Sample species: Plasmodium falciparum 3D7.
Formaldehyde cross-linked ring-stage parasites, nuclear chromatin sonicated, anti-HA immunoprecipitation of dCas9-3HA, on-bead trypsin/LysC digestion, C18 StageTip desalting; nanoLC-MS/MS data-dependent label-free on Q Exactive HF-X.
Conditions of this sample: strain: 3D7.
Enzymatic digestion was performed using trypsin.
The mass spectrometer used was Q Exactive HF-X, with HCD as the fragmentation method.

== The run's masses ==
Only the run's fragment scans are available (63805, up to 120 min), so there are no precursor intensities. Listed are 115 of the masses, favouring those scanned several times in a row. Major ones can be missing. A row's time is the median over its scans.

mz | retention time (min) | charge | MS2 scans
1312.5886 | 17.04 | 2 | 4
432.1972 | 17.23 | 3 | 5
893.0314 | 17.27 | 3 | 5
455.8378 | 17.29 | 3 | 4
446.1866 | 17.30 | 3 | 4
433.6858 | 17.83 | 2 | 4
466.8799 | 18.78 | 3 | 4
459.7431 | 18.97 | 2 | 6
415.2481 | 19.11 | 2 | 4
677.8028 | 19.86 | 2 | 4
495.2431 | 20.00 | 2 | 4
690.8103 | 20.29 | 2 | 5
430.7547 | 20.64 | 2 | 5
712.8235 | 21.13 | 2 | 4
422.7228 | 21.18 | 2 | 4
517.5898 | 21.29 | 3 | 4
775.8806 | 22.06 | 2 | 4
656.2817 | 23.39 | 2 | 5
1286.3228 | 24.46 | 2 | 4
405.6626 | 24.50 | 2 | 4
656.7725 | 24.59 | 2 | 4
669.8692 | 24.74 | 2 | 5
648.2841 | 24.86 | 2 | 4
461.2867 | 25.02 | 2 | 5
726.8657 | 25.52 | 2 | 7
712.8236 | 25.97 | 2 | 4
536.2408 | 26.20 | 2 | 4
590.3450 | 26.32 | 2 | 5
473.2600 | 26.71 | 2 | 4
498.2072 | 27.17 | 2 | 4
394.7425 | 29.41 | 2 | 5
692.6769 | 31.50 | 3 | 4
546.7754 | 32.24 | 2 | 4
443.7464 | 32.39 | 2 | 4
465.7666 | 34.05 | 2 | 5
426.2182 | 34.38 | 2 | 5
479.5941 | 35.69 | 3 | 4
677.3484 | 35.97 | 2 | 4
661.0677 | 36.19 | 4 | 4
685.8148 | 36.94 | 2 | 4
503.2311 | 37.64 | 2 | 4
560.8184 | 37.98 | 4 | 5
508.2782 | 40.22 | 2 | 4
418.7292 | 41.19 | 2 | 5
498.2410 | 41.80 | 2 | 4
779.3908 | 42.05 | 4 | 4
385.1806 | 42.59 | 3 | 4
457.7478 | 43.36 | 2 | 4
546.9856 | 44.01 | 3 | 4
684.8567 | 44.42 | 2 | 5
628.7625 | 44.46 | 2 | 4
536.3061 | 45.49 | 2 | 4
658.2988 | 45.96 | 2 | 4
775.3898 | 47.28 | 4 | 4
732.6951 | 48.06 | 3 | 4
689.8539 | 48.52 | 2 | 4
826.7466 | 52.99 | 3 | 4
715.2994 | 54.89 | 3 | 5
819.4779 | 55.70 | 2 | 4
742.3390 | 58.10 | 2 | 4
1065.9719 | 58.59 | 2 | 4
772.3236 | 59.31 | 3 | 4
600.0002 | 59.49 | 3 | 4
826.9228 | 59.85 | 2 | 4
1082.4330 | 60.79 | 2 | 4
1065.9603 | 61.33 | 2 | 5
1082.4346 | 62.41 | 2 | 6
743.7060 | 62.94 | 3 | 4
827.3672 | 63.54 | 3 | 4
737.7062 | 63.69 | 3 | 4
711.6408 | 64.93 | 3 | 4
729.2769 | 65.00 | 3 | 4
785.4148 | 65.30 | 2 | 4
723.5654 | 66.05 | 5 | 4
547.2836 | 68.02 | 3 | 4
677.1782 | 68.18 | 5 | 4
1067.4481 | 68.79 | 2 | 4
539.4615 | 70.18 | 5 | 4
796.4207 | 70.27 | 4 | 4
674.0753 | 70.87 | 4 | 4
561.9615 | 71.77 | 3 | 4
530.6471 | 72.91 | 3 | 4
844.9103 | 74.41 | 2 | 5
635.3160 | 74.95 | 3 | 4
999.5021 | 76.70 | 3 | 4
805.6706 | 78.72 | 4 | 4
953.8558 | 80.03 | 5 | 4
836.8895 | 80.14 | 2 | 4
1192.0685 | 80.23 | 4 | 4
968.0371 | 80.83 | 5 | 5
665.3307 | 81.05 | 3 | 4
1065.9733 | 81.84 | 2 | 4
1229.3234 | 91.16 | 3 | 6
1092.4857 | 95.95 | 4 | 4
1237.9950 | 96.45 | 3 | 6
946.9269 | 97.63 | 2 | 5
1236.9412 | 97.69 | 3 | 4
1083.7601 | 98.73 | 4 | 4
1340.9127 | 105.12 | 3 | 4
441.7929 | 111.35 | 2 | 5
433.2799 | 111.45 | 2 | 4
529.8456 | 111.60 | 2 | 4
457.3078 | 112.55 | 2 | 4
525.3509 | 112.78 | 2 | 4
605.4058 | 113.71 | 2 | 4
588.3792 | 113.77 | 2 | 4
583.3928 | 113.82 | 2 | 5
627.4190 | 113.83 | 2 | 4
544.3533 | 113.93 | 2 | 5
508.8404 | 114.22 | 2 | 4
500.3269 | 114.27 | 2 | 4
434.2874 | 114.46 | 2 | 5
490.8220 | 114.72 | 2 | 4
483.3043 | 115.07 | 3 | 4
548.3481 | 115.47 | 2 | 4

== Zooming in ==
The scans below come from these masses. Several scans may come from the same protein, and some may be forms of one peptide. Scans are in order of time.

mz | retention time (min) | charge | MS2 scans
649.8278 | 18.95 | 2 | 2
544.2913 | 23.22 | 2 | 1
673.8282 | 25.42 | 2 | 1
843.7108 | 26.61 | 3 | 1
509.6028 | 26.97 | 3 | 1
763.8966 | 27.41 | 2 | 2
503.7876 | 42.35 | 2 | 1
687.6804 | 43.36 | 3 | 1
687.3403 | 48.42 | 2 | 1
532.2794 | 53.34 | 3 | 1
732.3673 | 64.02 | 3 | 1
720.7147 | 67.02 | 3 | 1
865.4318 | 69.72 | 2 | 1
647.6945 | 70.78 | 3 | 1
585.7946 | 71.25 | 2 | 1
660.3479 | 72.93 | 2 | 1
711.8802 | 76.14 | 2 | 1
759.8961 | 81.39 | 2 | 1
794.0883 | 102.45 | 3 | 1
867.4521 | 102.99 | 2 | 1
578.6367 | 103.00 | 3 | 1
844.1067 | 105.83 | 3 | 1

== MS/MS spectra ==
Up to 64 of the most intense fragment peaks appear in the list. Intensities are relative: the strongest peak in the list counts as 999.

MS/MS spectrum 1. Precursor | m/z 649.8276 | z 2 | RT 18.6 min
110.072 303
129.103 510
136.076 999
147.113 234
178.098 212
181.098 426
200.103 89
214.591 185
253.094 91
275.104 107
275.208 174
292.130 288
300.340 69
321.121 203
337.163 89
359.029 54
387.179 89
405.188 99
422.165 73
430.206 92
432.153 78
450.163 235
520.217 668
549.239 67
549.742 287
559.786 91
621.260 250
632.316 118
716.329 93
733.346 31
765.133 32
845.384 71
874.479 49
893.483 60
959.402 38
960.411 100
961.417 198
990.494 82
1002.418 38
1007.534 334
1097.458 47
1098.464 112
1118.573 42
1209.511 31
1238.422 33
Assignments: y1 +K 147.113, y2 +K 275.208, y7 893.483, y8 +N 1007.534, b2 +YQ 292.130, b4 +NN 520.217, y1-H2O 129.103, y9-NH3^2 559.786, b2-NH3 275.104, imm. Y 136.076
Peptide candidates:
#1 YQNNQNYVKK | high
Source protein: RNA-binding protein musashi, putative (PF3D7_0916700, Q8I2Y5)

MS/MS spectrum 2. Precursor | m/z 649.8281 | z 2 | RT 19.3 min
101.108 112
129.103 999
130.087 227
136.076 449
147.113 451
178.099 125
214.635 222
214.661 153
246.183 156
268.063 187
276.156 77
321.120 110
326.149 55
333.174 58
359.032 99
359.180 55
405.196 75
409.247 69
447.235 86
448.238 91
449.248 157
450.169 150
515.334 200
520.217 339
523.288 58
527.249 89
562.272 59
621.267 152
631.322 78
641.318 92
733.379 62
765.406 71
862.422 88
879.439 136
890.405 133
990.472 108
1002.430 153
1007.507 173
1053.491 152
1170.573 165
Assignments: y1 +K 147.113, y2 +V 246.183, y3 +Y 409.247, y4 +N 523.288, y6 +NQ 765.406, y7 +N 879.439, y8 +Q 1007.507, y9 +Y 1170.573, b7 890.405, b8 +Y 1053.491, b8^2 527.249, y1-H2O 129.103, y1-NH3 130.087, y7-NH3 862.422, y8-NH3 990.472, a1 101.108, parent-NH3^2 641.318, int(YQNN) 520.217, imm. Y 136.076
Peptide candidates:
#1 KYQNNQNYVK | high
Source protein: RNA-binding protein musashi, putative (PF3D7_0916700, Q8I2Y5)

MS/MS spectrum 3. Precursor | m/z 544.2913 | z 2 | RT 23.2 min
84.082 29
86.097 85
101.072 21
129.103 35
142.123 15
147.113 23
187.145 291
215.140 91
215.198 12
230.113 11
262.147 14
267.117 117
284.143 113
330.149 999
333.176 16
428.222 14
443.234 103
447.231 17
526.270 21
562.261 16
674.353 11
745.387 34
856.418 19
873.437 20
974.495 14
Assignments: y1 +K 147.113, y3 +AD 333.176, y6 +NNI 674.353, y7 +A 745.387, y8 +Q 873.437, y9 +T 974.495, b2 +IT 215.140, y1-H2O 129.103, y8-NH3 856.418, y8-H2O^2 428.222, a2 187.145, imm. K-NH3 84.082, imm. L/I 86.097, imm. Q 101.072
Peptide candidates:
#1 ITQANNIADK | high
Source protein: Reticulocyte-binding protein homolog 2a (RH2a, Q8IDX6) (or a close relative)

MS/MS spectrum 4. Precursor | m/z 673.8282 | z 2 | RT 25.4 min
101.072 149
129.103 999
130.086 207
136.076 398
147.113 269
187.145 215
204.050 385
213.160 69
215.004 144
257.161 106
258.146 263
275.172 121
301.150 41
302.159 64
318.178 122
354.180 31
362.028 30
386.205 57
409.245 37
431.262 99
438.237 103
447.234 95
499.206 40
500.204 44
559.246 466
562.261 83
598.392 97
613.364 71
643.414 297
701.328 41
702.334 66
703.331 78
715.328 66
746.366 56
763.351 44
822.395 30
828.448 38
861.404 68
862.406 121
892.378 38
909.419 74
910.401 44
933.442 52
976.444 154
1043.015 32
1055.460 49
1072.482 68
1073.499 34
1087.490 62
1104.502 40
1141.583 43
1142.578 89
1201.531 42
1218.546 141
Assignments: y1 +K 147.113, y2 +Q 275.172, y3 +Y 438.237, y5 +NY 715.328, y6 +F 862.406, y7 +N 976.444, y8 +Q 1104.502, y9 +N 1218.546, b6 746.366, b7 +Y 909.419, b8 +Y 1072.482, y1-H2O 129.103, y1-NH3 130.086, y2-H2O 257.161, y2-NH3 258.146, y8-NH3 1087.490, y9-NH3 1201.531, b3-NH3 354.180, b7-NH3 892.378, b8-NH3 1055.460, imm. Q 101.072, imm. Y 136.076
Peptide candidates:
#1 KNQNFNYYQK | high
Source protein: RNA-binding protein musashi, putative (PF3D7_0916700, Q8I2Y5)

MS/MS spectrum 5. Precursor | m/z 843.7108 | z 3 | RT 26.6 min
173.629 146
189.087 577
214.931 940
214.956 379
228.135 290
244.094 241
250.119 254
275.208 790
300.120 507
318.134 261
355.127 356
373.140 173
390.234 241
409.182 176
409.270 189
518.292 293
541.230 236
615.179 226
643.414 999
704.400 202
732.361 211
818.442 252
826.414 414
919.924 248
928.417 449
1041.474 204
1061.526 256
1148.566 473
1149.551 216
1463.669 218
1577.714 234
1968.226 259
Assignments: y2 +KK 275.208, y3 +D 390.234, y4 +Q 518.292, y6 +SV 704.400, y7 +N 818.442, y9 +NE 1061.526, y10 +S 1148.566, y13 +SNN 1463.669, y14 +N 1577.714, y18^2 1041.474, b2 +TS 189.087, b3 +E 318.134, b3-H2O 300.120, int(NI) 228.135, int(EN) 244.094
Peptide candidates:
#1 TSEENINYNSNNSNENSVQDKK at M+1 | high
Source protein: RNA-binding protein musashi, putative (PF3D7_0916700, Q8I2Y5)

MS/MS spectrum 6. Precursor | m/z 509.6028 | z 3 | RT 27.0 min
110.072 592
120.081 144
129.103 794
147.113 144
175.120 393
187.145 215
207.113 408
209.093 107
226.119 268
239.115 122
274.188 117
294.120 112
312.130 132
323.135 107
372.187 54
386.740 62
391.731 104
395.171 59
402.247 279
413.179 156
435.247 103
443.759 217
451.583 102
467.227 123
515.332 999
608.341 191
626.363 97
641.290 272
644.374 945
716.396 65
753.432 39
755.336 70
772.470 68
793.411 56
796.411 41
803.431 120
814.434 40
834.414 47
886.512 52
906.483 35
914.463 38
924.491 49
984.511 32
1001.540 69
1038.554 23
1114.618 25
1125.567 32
Assignments: y1 +R 175.120, y2 +V 274.188, y3 +Q 402.247, y4 +L 515.332, y5 +E 644.374, y6 +K 772.470, y6^2 386.740, y7 +N 886.512, y7^2 443.759, y8 +D 1001.540, y9 +L 1114.618, y10^2 +T 608.341, y11^3 +H 451.583, b3 +SSH 312.130, b4 +T 413.179, b6 +LD 641.290, b7 +N 755.336, b10 +KEL 1125.567, y5-H2O 626.363, y7-NH3^2 435.247, y8-NH3 984.511, b3-H2O 294.120, b4-H2O 395.171, int(HT) 239.115, int(NKE) 372.187, int(HTLD) 467.227, imm. H 110.072
Peptide candidates:
#1 SSHTLDNKELQVR | high
Source protein: RNA-binding protein musashi, putative (PF3D7_0916700, Q8I2Y5)

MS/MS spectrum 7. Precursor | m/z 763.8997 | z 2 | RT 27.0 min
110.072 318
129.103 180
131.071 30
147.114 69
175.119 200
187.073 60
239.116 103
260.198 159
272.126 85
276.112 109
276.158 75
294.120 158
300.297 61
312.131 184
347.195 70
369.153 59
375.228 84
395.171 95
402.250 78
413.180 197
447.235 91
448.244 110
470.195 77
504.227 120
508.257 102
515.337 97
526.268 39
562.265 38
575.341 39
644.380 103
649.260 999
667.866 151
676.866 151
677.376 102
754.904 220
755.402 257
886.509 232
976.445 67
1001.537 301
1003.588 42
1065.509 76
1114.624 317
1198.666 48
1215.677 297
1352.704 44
The same neutral mass as scan 6, at another charge and at about the same time. Recurring here: scan 6's b4, y1, y3, y4, y5, y7, y8 and y9.
Assignments: y1 +R 175.119, y3 +QV 402.250, y4 +L 515.337, y5 +E 644.380, y7 +NK 886.509, y8 +D 1001.537, y9 +L 1114.624, y10 +T 1215.677, y11^2 +H 676.866, b3 +SSH 312.131, b4 +T 413.180, b5 +L 526.268, b12 1352.704, y10-NH3 1198.666, y11-H2O^2 667.866, b3-H2O 294.120, b4-H2O 395.171, b5-H2O 508.257, parent-H2O^2 754.904, parent-NH3^2 755.402, int(HT) 239.116, imm. H 110.072
Peptide candidates:
#1 SSHTLDNKELQVR | high
Source protein: RNA-binding protein musashi, putative (PF3D7_0916700, Q8I2Y5)

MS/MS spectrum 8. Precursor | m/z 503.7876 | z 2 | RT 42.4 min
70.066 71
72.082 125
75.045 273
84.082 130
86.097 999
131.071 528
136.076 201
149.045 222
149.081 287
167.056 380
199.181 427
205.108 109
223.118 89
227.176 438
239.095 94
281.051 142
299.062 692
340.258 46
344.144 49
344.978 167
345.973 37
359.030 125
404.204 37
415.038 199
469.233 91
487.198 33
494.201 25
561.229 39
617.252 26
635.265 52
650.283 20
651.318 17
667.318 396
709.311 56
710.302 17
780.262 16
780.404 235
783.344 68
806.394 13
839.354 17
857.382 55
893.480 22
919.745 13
Assignments: y6 667.318, y7 +I 780.404, y8 +L 893.480, b2 +LL 227.176, b3 +I 340.258, y6-NH3 650.283, a2 199.181, imm. L/I 86.097, imm. Y 136.076
Peptide candidates:
#1 LLIYGASNR | very low

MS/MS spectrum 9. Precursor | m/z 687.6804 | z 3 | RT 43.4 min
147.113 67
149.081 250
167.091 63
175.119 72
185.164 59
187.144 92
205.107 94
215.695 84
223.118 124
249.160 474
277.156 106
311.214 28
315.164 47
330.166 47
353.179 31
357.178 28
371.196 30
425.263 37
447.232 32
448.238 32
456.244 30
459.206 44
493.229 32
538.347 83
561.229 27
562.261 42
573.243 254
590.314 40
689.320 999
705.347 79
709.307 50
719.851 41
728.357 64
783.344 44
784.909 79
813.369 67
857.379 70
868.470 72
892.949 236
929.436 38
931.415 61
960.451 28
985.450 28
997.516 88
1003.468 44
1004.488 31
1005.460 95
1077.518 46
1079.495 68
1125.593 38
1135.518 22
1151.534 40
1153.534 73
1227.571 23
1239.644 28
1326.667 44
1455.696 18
Assignments: y1 +R 175.119, y3 +HL 425.263, y4 +L 538.347, y7 +QSD 868.470, y8 +E 997.516, y9 +K 1125.593, y10 +N 1239.644, y11 +S 1326.667, y12 +E 1455.696, y12^2 728.357, y13^2 +I 784.909, y15^2 +TD 892.949, b2 +YI 277.156, b4 +TD 493.229, y12-NH3^2 719.851, a2 249.160, int(ITD) 330.166
Peptide candidates:
#1 YITDIESNKEQSDLHLR | high
Source protein: Reticulocyte-binding protein homolog 2a (RH2a, Q8IDX6) (or a close relative)

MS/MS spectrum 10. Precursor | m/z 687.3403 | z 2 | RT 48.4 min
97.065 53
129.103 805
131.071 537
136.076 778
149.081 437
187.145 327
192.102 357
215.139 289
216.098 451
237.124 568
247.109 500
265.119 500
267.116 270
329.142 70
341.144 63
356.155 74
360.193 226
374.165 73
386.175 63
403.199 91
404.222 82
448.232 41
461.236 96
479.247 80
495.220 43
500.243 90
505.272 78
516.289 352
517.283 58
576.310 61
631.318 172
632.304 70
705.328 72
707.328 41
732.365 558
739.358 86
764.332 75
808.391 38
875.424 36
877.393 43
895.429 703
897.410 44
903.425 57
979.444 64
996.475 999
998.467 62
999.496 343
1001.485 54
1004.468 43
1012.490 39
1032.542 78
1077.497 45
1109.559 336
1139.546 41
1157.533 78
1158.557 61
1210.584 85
Assignments: y4 516.289, y5 +D 631.318, y6 +T 732.365, y7 +Y 895.429, y8 +T 996.475, y9 +I 1109.559, b2 +YT 265.119, b4 +IT 479.247, y3-NH3 386.175, y8-NH3 979.444, b2-H2O 247.109, b3-H2O 360.193, b4-H2O 461.236, a2 237.124, int(TI-CO) 187.145, int(TI) 215.139, imm. Y 136.076
Peptide candidates:
#1 YTITYTDINNR | high
Source protein: Reticulocyte-binding protein homolog 2a (RH2a, Q8IDX6) (or a close relative)

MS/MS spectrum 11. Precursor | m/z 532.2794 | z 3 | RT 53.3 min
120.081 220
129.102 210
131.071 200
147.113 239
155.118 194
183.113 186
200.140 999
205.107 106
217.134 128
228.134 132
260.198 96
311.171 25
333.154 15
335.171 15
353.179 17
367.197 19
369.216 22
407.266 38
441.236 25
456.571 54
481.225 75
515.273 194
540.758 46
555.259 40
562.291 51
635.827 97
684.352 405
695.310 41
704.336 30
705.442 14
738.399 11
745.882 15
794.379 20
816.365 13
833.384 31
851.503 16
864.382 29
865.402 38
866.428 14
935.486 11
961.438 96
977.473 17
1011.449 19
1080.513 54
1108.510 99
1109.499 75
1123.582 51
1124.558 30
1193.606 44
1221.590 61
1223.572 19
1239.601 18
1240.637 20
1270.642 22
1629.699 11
Assignments: y1 +K 147.113, y2 +L 260.198, y3 +F 407.266, y9 1123.582, y9^2 562.291, y10 +F 1270.642, y10^2 635.827, y11^2 +P 684.352, y11^3 456.571, b2 +NI 228.134, y1-H2O 129.102, a2 200.140, int(PFSTRD) 704.336, imm. F 120.081
Peptide candidates:
#1 NIPFSTRDEQFLK | high
Source protein: RNA-binding protein musashi, putative (PF3D7_0916700, Q8I2Y5)

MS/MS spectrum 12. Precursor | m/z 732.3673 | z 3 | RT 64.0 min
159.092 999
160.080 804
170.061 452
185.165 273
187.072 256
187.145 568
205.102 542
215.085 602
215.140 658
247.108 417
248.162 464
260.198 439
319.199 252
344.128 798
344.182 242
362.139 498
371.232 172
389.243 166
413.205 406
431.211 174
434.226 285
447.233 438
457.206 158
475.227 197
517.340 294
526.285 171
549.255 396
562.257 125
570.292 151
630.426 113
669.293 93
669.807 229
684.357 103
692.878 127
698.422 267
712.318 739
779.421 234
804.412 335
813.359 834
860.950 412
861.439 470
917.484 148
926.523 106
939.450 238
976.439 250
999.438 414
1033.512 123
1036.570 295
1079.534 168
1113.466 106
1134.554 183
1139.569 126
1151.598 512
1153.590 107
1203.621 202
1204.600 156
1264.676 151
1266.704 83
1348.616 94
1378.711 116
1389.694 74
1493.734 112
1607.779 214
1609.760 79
Assignments: y2 +IK 260.198, y3 +E 389.243, y4 +K 517.340, y5 +I 630.426, y8 +YNE 1036.570, y9 +D 1151.598, y10 +L 1264.676, y11 +N 1378.711, y12 +D 1493.734, y13 +N 1607.779, y13^2 804.412, y14^2 +I 860.950, y15^2 +I 917.484, b3 +MTE 362.139, b4 +I 475.227, y3-H2O 371.232, y9-NH3 1134.554, b2-H2O 215.085, b3-H2O 344.128, b4-H2O 457.206, b5-H2O 570.292, a2 205.102, int(TEI) 344.182
Peptide candidates:
#1 MTEIINDNLDYNEIKEIK | high
Source protein: Reticulocyte-binding protein homolog 2a (RH2a, Q8IDX6) (or a close relative)

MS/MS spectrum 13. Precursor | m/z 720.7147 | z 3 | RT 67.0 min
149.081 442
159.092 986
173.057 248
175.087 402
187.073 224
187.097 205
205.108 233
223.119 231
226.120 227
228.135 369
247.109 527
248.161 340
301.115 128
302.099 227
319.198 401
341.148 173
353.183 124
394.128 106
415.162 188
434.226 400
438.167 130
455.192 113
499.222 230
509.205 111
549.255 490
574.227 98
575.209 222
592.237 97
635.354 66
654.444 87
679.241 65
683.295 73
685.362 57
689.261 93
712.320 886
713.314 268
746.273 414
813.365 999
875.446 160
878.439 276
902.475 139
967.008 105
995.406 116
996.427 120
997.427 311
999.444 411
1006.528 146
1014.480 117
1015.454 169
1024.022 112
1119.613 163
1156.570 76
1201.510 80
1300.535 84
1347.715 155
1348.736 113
Assignments: y5 635.354, y7 +NE 878.439, y8 +K 1006.528, y9 +L 1119.613, y11 +DI 1347.715, y15^2 902.475, y16^2 +E 967.008, y17^2 +N 1024.022, b2 +IN 228.135, b6-NH3 683.295
Peptide candidates:
#1 INETQNIDILKNEFNNIK | fairly high
Source protein: Reticulocyte-binding protein homolog 2a (RH2a, Q8IDX6) (or a close relative)

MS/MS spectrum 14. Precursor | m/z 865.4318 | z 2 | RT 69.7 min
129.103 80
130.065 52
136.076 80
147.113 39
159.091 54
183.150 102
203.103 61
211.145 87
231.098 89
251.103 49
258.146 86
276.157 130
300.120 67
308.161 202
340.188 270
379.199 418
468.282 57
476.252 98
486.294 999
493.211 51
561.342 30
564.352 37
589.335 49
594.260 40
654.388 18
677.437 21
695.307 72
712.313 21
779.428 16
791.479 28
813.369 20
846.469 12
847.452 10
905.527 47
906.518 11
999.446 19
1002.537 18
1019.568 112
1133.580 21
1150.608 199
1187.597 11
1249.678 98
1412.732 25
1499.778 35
Assignments: y4 564.352, y5 +L 677.437, y6 +N 791.479, y7 +N 905.527, y8 +N 1019.568, y9 +M 1150.608, y10 +V 1249.678, y11 +Y 1412.732, y12 +S 1499.778, b2 +TE 231.098, y8-NH3 1002.537, y9-NH3 1133.580, b3-H2O 300.120, a2 203.103, imm. Y 136.076
Peptide candidates:
#1 TESYVMNNNLYLLR | high
Source protein: Reticulocyte-binding protein homolog 2a (RH2a, Q8IDX6) (or a close relative)

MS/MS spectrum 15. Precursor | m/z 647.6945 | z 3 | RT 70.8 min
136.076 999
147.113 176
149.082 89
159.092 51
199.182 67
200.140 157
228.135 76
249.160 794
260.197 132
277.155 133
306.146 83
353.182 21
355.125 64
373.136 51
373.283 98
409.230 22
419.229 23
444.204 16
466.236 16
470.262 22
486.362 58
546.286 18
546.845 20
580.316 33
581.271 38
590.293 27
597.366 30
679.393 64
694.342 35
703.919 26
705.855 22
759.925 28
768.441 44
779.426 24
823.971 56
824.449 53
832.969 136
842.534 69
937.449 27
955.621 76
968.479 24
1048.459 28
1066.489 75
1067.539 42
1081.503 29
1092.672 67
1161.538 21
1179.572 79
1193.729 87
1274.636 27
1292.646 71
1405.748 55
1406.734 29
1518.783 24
Assignments: y1 +K 147.113, y2 +L 260.197, y3 +L 373.283, y4 +I 486.362, y7 +NEI 842.534, y8 +I 955.621, y9 +H 1092.672, y9^2 546.845, y10 +T 1193.729, y10^2 597.366, y12^2 +NV 703.919, y13^2 +E 768.441, y14^2 +E 832.969, b2 +YI 277.155, y13-NH3^2 759.925, y14-H2O^2 823.971, y14-NH3^2 824.449, a2 249.160, int(IN-CO) 200.140, int(IN) 228.135, int(EEN-H2O) 355.125, int(EEN) 373.136, int(INEI) 470.262, imm. Y 136.076
Peptide candidates:
#1 YIEENVTHINEIILLK | high
Source protein: Reticulocyte-binding protein homolog 2a (RH2a, Q8IDX6) (or a close relative)

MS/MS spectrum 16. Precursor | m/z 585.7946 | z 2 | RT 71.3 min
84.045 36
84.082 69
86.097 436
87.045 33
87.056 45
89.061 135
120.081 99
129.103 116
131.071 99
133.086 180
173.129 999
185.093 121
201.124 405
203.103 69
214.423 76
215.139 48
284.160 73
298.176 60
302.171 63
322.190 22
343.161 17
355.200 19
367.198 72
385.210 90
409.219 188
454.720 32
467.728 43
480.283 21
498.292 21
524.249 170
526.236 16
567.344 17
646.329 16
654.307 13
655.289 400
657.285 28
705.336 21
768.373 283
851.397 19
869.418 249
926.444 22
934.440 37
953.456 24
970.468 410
Assignments: y2 +FR 322.190, y3 +S 409.219, y4 +D 524.249, y5 +M 655.289, y6 +L 768.373, y7 +T 869.418, y8 +T 970.468, b2 +SL 201.124, b3 +T 302.171, b3-H2O 284.160, b4-H2O 385.210, b5-H2O 498.292, a2 173.129, int(TT-H2O) 185.093, int(TT) 203.103, int(LT) 215.139, imm. L/I 86.097, imm. F 120.081
Peptide candidates:
#1 SLTTLMDSFR | high
Source protein: Reticulocyte-binding protein homolog 2a (RH2a, Q8IDX6) (or a close relative)

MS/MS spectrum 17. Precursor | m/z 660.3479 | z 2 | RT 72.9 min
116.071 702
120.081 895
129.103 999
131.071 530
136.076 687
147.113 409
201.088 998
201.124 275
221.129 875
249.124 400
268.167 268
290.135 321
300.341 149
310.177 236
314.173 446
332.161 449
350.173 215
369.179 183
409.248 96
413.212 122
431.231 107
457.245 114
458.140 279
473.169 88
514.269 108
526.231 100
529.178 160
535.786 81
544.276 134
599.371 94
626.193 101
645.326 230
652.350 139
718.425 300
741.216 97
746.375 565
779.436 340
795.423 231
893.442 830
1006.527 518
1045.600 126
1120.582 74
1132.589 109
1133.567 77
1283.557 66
Assignments: y1 +K 147.113, y2 +Y 310.177, y3 +F 457.245, y4 +S 544.276, y5 +T 645.326, y6 +T 746.375, y7 +F 893.442, y8 +L 1006.527, b2 +EA 201.088, b3 +I 314.173, y1-H2O 129.103, b4-H2O 409.248, int(FT-CO) 221.129, int(FT) 249.124, int(TTS) 290.135, int(FTT-H2O) 332.161, int(FTT) 350.173, imm. F 120.081, imm. Y 136.076
Peptide candidates:
#1 EAILFTTSFYK | high
Source protein: Reticulocyte-binding protein homolog 2a (RH2a, Q8IDX6) (or a close relative)

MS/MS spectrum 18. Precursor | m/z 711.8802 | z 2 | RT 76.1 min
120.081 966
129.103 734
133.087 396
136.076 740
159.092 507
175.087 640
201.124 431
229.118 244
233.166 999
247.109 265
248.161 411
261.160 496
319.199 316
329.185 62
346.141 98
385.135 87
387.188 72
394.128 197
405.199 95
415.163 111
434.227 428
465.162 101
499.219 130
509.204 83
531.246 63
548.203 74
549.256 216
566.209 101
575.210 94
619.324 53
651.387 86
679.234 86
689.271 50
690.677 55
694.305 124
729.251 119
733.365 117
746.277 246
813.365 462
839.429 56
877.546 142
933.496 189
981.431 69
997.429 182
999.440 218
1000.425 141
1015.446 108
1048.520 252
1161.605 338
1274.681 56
Assignments: y3 +EEK 405.199, y5 +TI 619.324, y6 +N 733.365, y8 +SL 933.496, y9 +D 1048.520, y10 +L 1161.605, y11 +L 1274.681, b2 +FL 261.160, y1-H2O 129.103, y3-H2O 387.188, a2 233.166, int(LNT) 329.185, imm. F 120.081
Peptide candidates:
#1 FLLDSLNTIEEK at M+1 | high
Source protein: Reticulocyte-binding protein homolog 2a (RH2a, Q8IDX6) (or a close relative)

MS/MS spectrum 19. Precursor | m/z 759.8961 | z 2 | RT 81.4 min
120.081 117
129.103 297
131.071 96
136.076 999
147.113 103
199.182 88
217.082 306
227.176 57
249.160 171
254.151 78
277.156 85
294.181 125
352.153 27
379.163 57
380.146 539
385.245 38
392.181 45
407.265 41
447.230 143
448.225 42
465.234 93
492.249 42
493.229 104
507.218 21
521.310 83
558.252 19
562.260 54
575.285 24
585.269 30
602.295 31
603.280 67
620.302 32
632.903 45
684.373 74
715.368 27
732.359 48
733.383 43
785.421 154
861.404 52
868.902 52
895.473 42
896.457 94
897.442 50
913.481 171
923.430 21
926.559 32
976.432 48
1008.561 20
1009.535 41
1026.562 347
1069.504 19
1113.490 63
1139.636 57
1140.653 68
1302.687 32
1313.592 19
Assignments: y1 +K 147.113, y2 +F 294.181, y3 +I 407.265, y4 +N 521.310, y5 +Y 684.373, y6 +T 785.421, y7 +Q 913.481, y8 +L 1026.562, b2 +TD 217.082, b3 +Y 380.146, b4 +I 493.229, y1-H2O 129.103, y2-NH3 277.156, y7-H2O 895.473, y7-NH3 896.457, y8-H2O 1008.561, y8-NH3 1009.535, a3 352.153, a4 465.234, int(IL-CO) 199.182, int(IL) 227.176, int(TYN) 379.163, int(DYI) 392.181, int(TYNI) 492.249, int(QTYN) 507.218, imm. F 120.081, imm. Y 136.076
Peptide candidates:
#1 TDYILQTYNIFK | high
Source protein: Reticulocyte-binding protein homolog 2a (RH2a, Q8IDX6) (or a close relative)

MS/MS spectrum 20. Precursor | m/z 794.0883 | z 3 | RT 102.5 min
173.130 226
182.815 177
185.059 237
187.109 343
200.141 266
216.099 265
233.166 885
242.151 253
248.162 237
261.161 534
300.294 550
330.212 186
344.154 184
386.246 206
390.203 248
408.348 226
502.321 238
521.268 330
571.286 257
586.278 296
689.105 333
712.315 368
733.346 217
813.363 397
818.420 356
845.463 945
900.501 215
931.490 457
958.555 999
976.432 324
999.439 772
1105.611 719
Assignments: y4 502.321, y7 +EDV 845.463, y8 +I 958.555, y9 +F 1105.611, b2 +IF 261.161, b3 +E 390.203, b7 818.420, b8 +I 931.490, a2 233.166, int(SV) 187.109, int(QS) 216.099
Peptide candidates:
#1 IFEQSVNITNQFIEDVEILK at M+1 | fairly high
Source protein: Reticulocyte-binding protein homolog 2a (RH2a, Q8IDX6) (or a close relative)

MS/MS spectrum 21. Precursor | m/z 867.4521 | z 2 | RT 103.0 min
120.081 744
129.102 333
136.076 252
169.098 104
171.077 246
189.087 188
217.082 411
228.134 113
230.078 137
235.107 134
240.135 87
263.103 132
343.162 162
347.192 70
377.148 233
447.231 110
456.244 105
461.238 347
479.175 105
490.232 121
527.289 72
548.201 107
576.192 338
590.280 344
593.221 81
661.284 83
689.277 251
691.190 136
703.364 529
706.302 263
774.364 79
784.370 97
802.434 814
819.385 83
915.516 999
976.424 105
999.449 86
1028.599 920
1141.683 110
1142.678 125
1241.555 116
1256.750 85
Assignments: y3 +AEK 347.192, y4 +N 461.238, y5 +E 590.280, y6 +L 703.364, y7 +V 802.434, y8 +I 915.516, y9 +L 1028.599, y10 +L 1141.683, b2 +TD 217.082, b4 +FD 479.175, b5 +N 593.221, b6 +L 706.302, b7 +L 819.385, y1-H2O 129.102, b5-NH3 576.192, b6-NH3 689.277, a2 189.087, int(NL) 228.134, int(DN) 230.078, int(DF-CO) 235.107, int(DF) 263.103, int(DNL) 343.162, int(FDN) 377.148, int(DNLL) 456.244, int(FDNL) 490.232, imm. F 120.081, y10 13C 1142.678
Peptide candidates:
#1 TDFDNLLIVLENAEK | high
Source protein: Reticulocyte-binding protein homolog 2a (RH2a, Q8IDX6) (or a close relative)

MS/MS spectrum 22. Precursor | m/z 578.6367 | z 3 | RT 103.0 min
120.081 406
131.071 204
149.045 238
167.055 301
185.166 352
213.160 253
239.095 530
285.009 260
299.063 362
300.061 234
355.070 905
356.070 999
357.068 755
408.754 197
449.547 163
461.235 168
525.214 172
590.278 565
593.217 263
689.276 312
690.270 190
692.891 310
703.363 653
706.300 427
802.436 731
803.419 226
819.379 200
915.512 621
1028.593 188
The same neutral mass as scan 21, at another charge and at about the same time. Shared peaks include that scan's b6, b7, y4, y5, y6, y7, y8 and y9.
Assignments: y4 461.235, y5 +E 590.278, y6 +L 703.363, y7 +V 802.436, y8 +I 915.512, y9 +L 1028.593, b5 593.217, b6 +L 706.300, b7 +L 819.379, b6-NH3 689.276, int(IV-CO) 185.166, int(IV) 213.160, imm. F 120.081
Peptide candidates:
#1 TDFDNLLIVLENAEK | high
Source protein: Reticulocyte-binding protein homolog 2a (RH2a, Q8IDX6) (or a close relative)

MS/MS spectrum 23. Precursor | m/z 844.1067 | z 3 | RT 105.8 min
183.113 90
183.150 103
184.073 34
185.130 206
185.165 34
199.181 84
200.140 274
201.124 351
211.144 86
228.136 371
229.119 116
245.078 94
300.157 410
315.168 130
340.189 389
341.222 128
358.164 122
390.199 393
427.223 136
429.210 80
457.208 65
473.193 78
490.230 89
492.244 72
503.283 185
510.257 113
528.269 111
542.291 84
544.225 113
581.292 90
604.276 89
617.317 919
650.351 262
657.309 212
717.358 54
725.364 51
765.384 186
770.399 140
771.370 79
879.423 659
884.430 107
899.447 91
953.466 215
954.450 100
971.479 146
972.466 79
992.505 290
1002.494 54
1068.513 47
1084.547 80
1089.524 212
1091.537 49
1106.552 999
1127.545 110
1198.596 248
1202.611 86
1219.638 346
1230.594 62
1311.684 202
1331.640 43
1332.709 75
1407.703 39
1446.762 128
Assignments: y3 +NEK 390.199, y4 +I 503.283, y5 +F 650.351, y6 +D 765.384, y7 +N 879.423, y8 +I 992.505, y9 +N 1106.552, y10 +I 1219.638, y11 +L 1332.709, y12 +N 1446.762, b2 +IA 185.130, b3 +D 300.157, b5 +ID 528.269, b6 +E 657.309, b7 +L 770.399, b8 +N 884.430, b9 +S 971.479, b10 +L 1084.547, b11 +N 1198.596, b12 +L 1311.684, y9-NH3 1089.524, y10-NH3 1202.611, b5-H2O 510.257, b9-H2O 953.466, b9-NH3 954.450, int(SL-H2O) 183.113, int(LN-CO) 200.140, int(SL) 201.124, int(LN) 228.136, int(DI) 229.119, int(DE) 245.078, int(LNS) 315.168, int(LNL) 341.222, int(IDE) 358.164, int(NSLN) 429.210, int(NIND) 457.208, int(INDF) 490.230
Peptide candidates:
#1 IADIDELNSLNLININDFINEK | high
Source protein: Reticulocyte-binding protein homolog 2a (RH2a, Q8IDX6) (or a close relative)

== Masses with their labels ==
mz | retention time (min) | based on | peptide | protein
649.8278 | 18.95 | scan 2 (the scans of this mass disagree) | KYQNNQNYVK | RNA-binding protein musashi, putative (Q8I2Y5)
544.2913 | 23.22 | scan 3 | ITQANNIADK | RH2a (or a close relative)
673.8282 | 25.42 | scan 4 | KNQNFNYYQK | RNA-binding protein musashi, putative (Q8I2Y5)
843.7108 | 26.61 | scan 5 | TSEENINYNSNNSNENSVQDKK at M+1 | RNA-binding protein musashi, putative (Q8I2Y5)
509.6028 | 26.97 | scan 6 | SSHTLDNKELQVR | RNA-binding protein musashi, putative (Q8I2Y5)
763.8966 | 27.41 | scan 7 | SSHTLDNKELQVR | RNA-binding protein musashi, putative (Q8I2Y5)
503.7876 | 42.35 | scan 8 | LLIYGASNR (only a guess) | -
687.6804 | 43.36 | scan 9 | YITDIESNKEQSDLHLR | RH2a (or a close relative)
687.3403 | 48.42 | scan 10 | YTITYTDINNR | RH2a (or a close relative)
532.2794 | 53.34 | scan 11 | NIPFSTRDEQFLK | RNA-binding protein musashi, putative (Q8I2Y5)
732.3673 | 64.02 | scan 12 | MTEIINDNLDYNEIKEIK | RH2a (or a close relative)
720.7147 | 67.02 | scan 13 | INETQNIDILKNEFNNIK | RH2a (or a close relative)
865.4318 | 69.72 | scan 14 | TESYVMNNNLYLLR | RH2a (or a close relative)
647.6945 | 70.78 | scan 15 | YIEENVTHINEIILLK | RH2a (or a close relative)
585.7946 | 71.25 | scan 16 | SLTTLMDSFR | RH2a (or a close relative)
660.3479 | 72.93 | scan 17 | EAILFTTSFYK | RH2a (or a close relative)
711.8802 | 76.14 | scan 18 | FLLDSLNTIEEK at M+1 | RH2a (or a close relative)
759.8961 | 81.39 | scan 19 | TDYILQTYNIFK | RH2a (or a close relative)
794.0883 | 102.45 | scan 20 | IFEQSVNITNQFIEDVEILK at M+1 | RH2a (or a close relative)
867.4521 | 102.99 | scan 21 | TDFDNLLIVLENAEK | RH2a (or a close relative)
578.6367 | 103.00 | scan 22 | TDFDNLLIVLENAEK | RH2a (or a close relative)
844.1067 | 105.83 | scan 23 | IADIDELNSLNLININDFINEK | RH2a (or a close relative)

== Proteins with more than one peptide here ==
- Scans 1, 2, 4, 5, 6, 7 and 11: 6 peptides of RNA-binding protein musashi, putative (PF3D7_0916700, Q8I2Y5). These scans cover residues 2-23, 147-159, 200-212 and 305-324 of its 388 residues.
- Scans 3, 9, 10, 12, 13, 14, 15, 16, 17, 18, 19, 20, 21, 22 and 23: 14 peptides of Reticulocyte-binding protein homolog 2a (RH2a, Q8IDX6). These scans cover residues 178-188, 222-236, 296-309, 383-392, 556-567, 631-646, 653-674, 786-796, 1403-1422, 1461-1477, 1744-1753, 1795-1812, 1888-1899 and 2345-2362 of its 3130 residues. Each could also come from a close relative.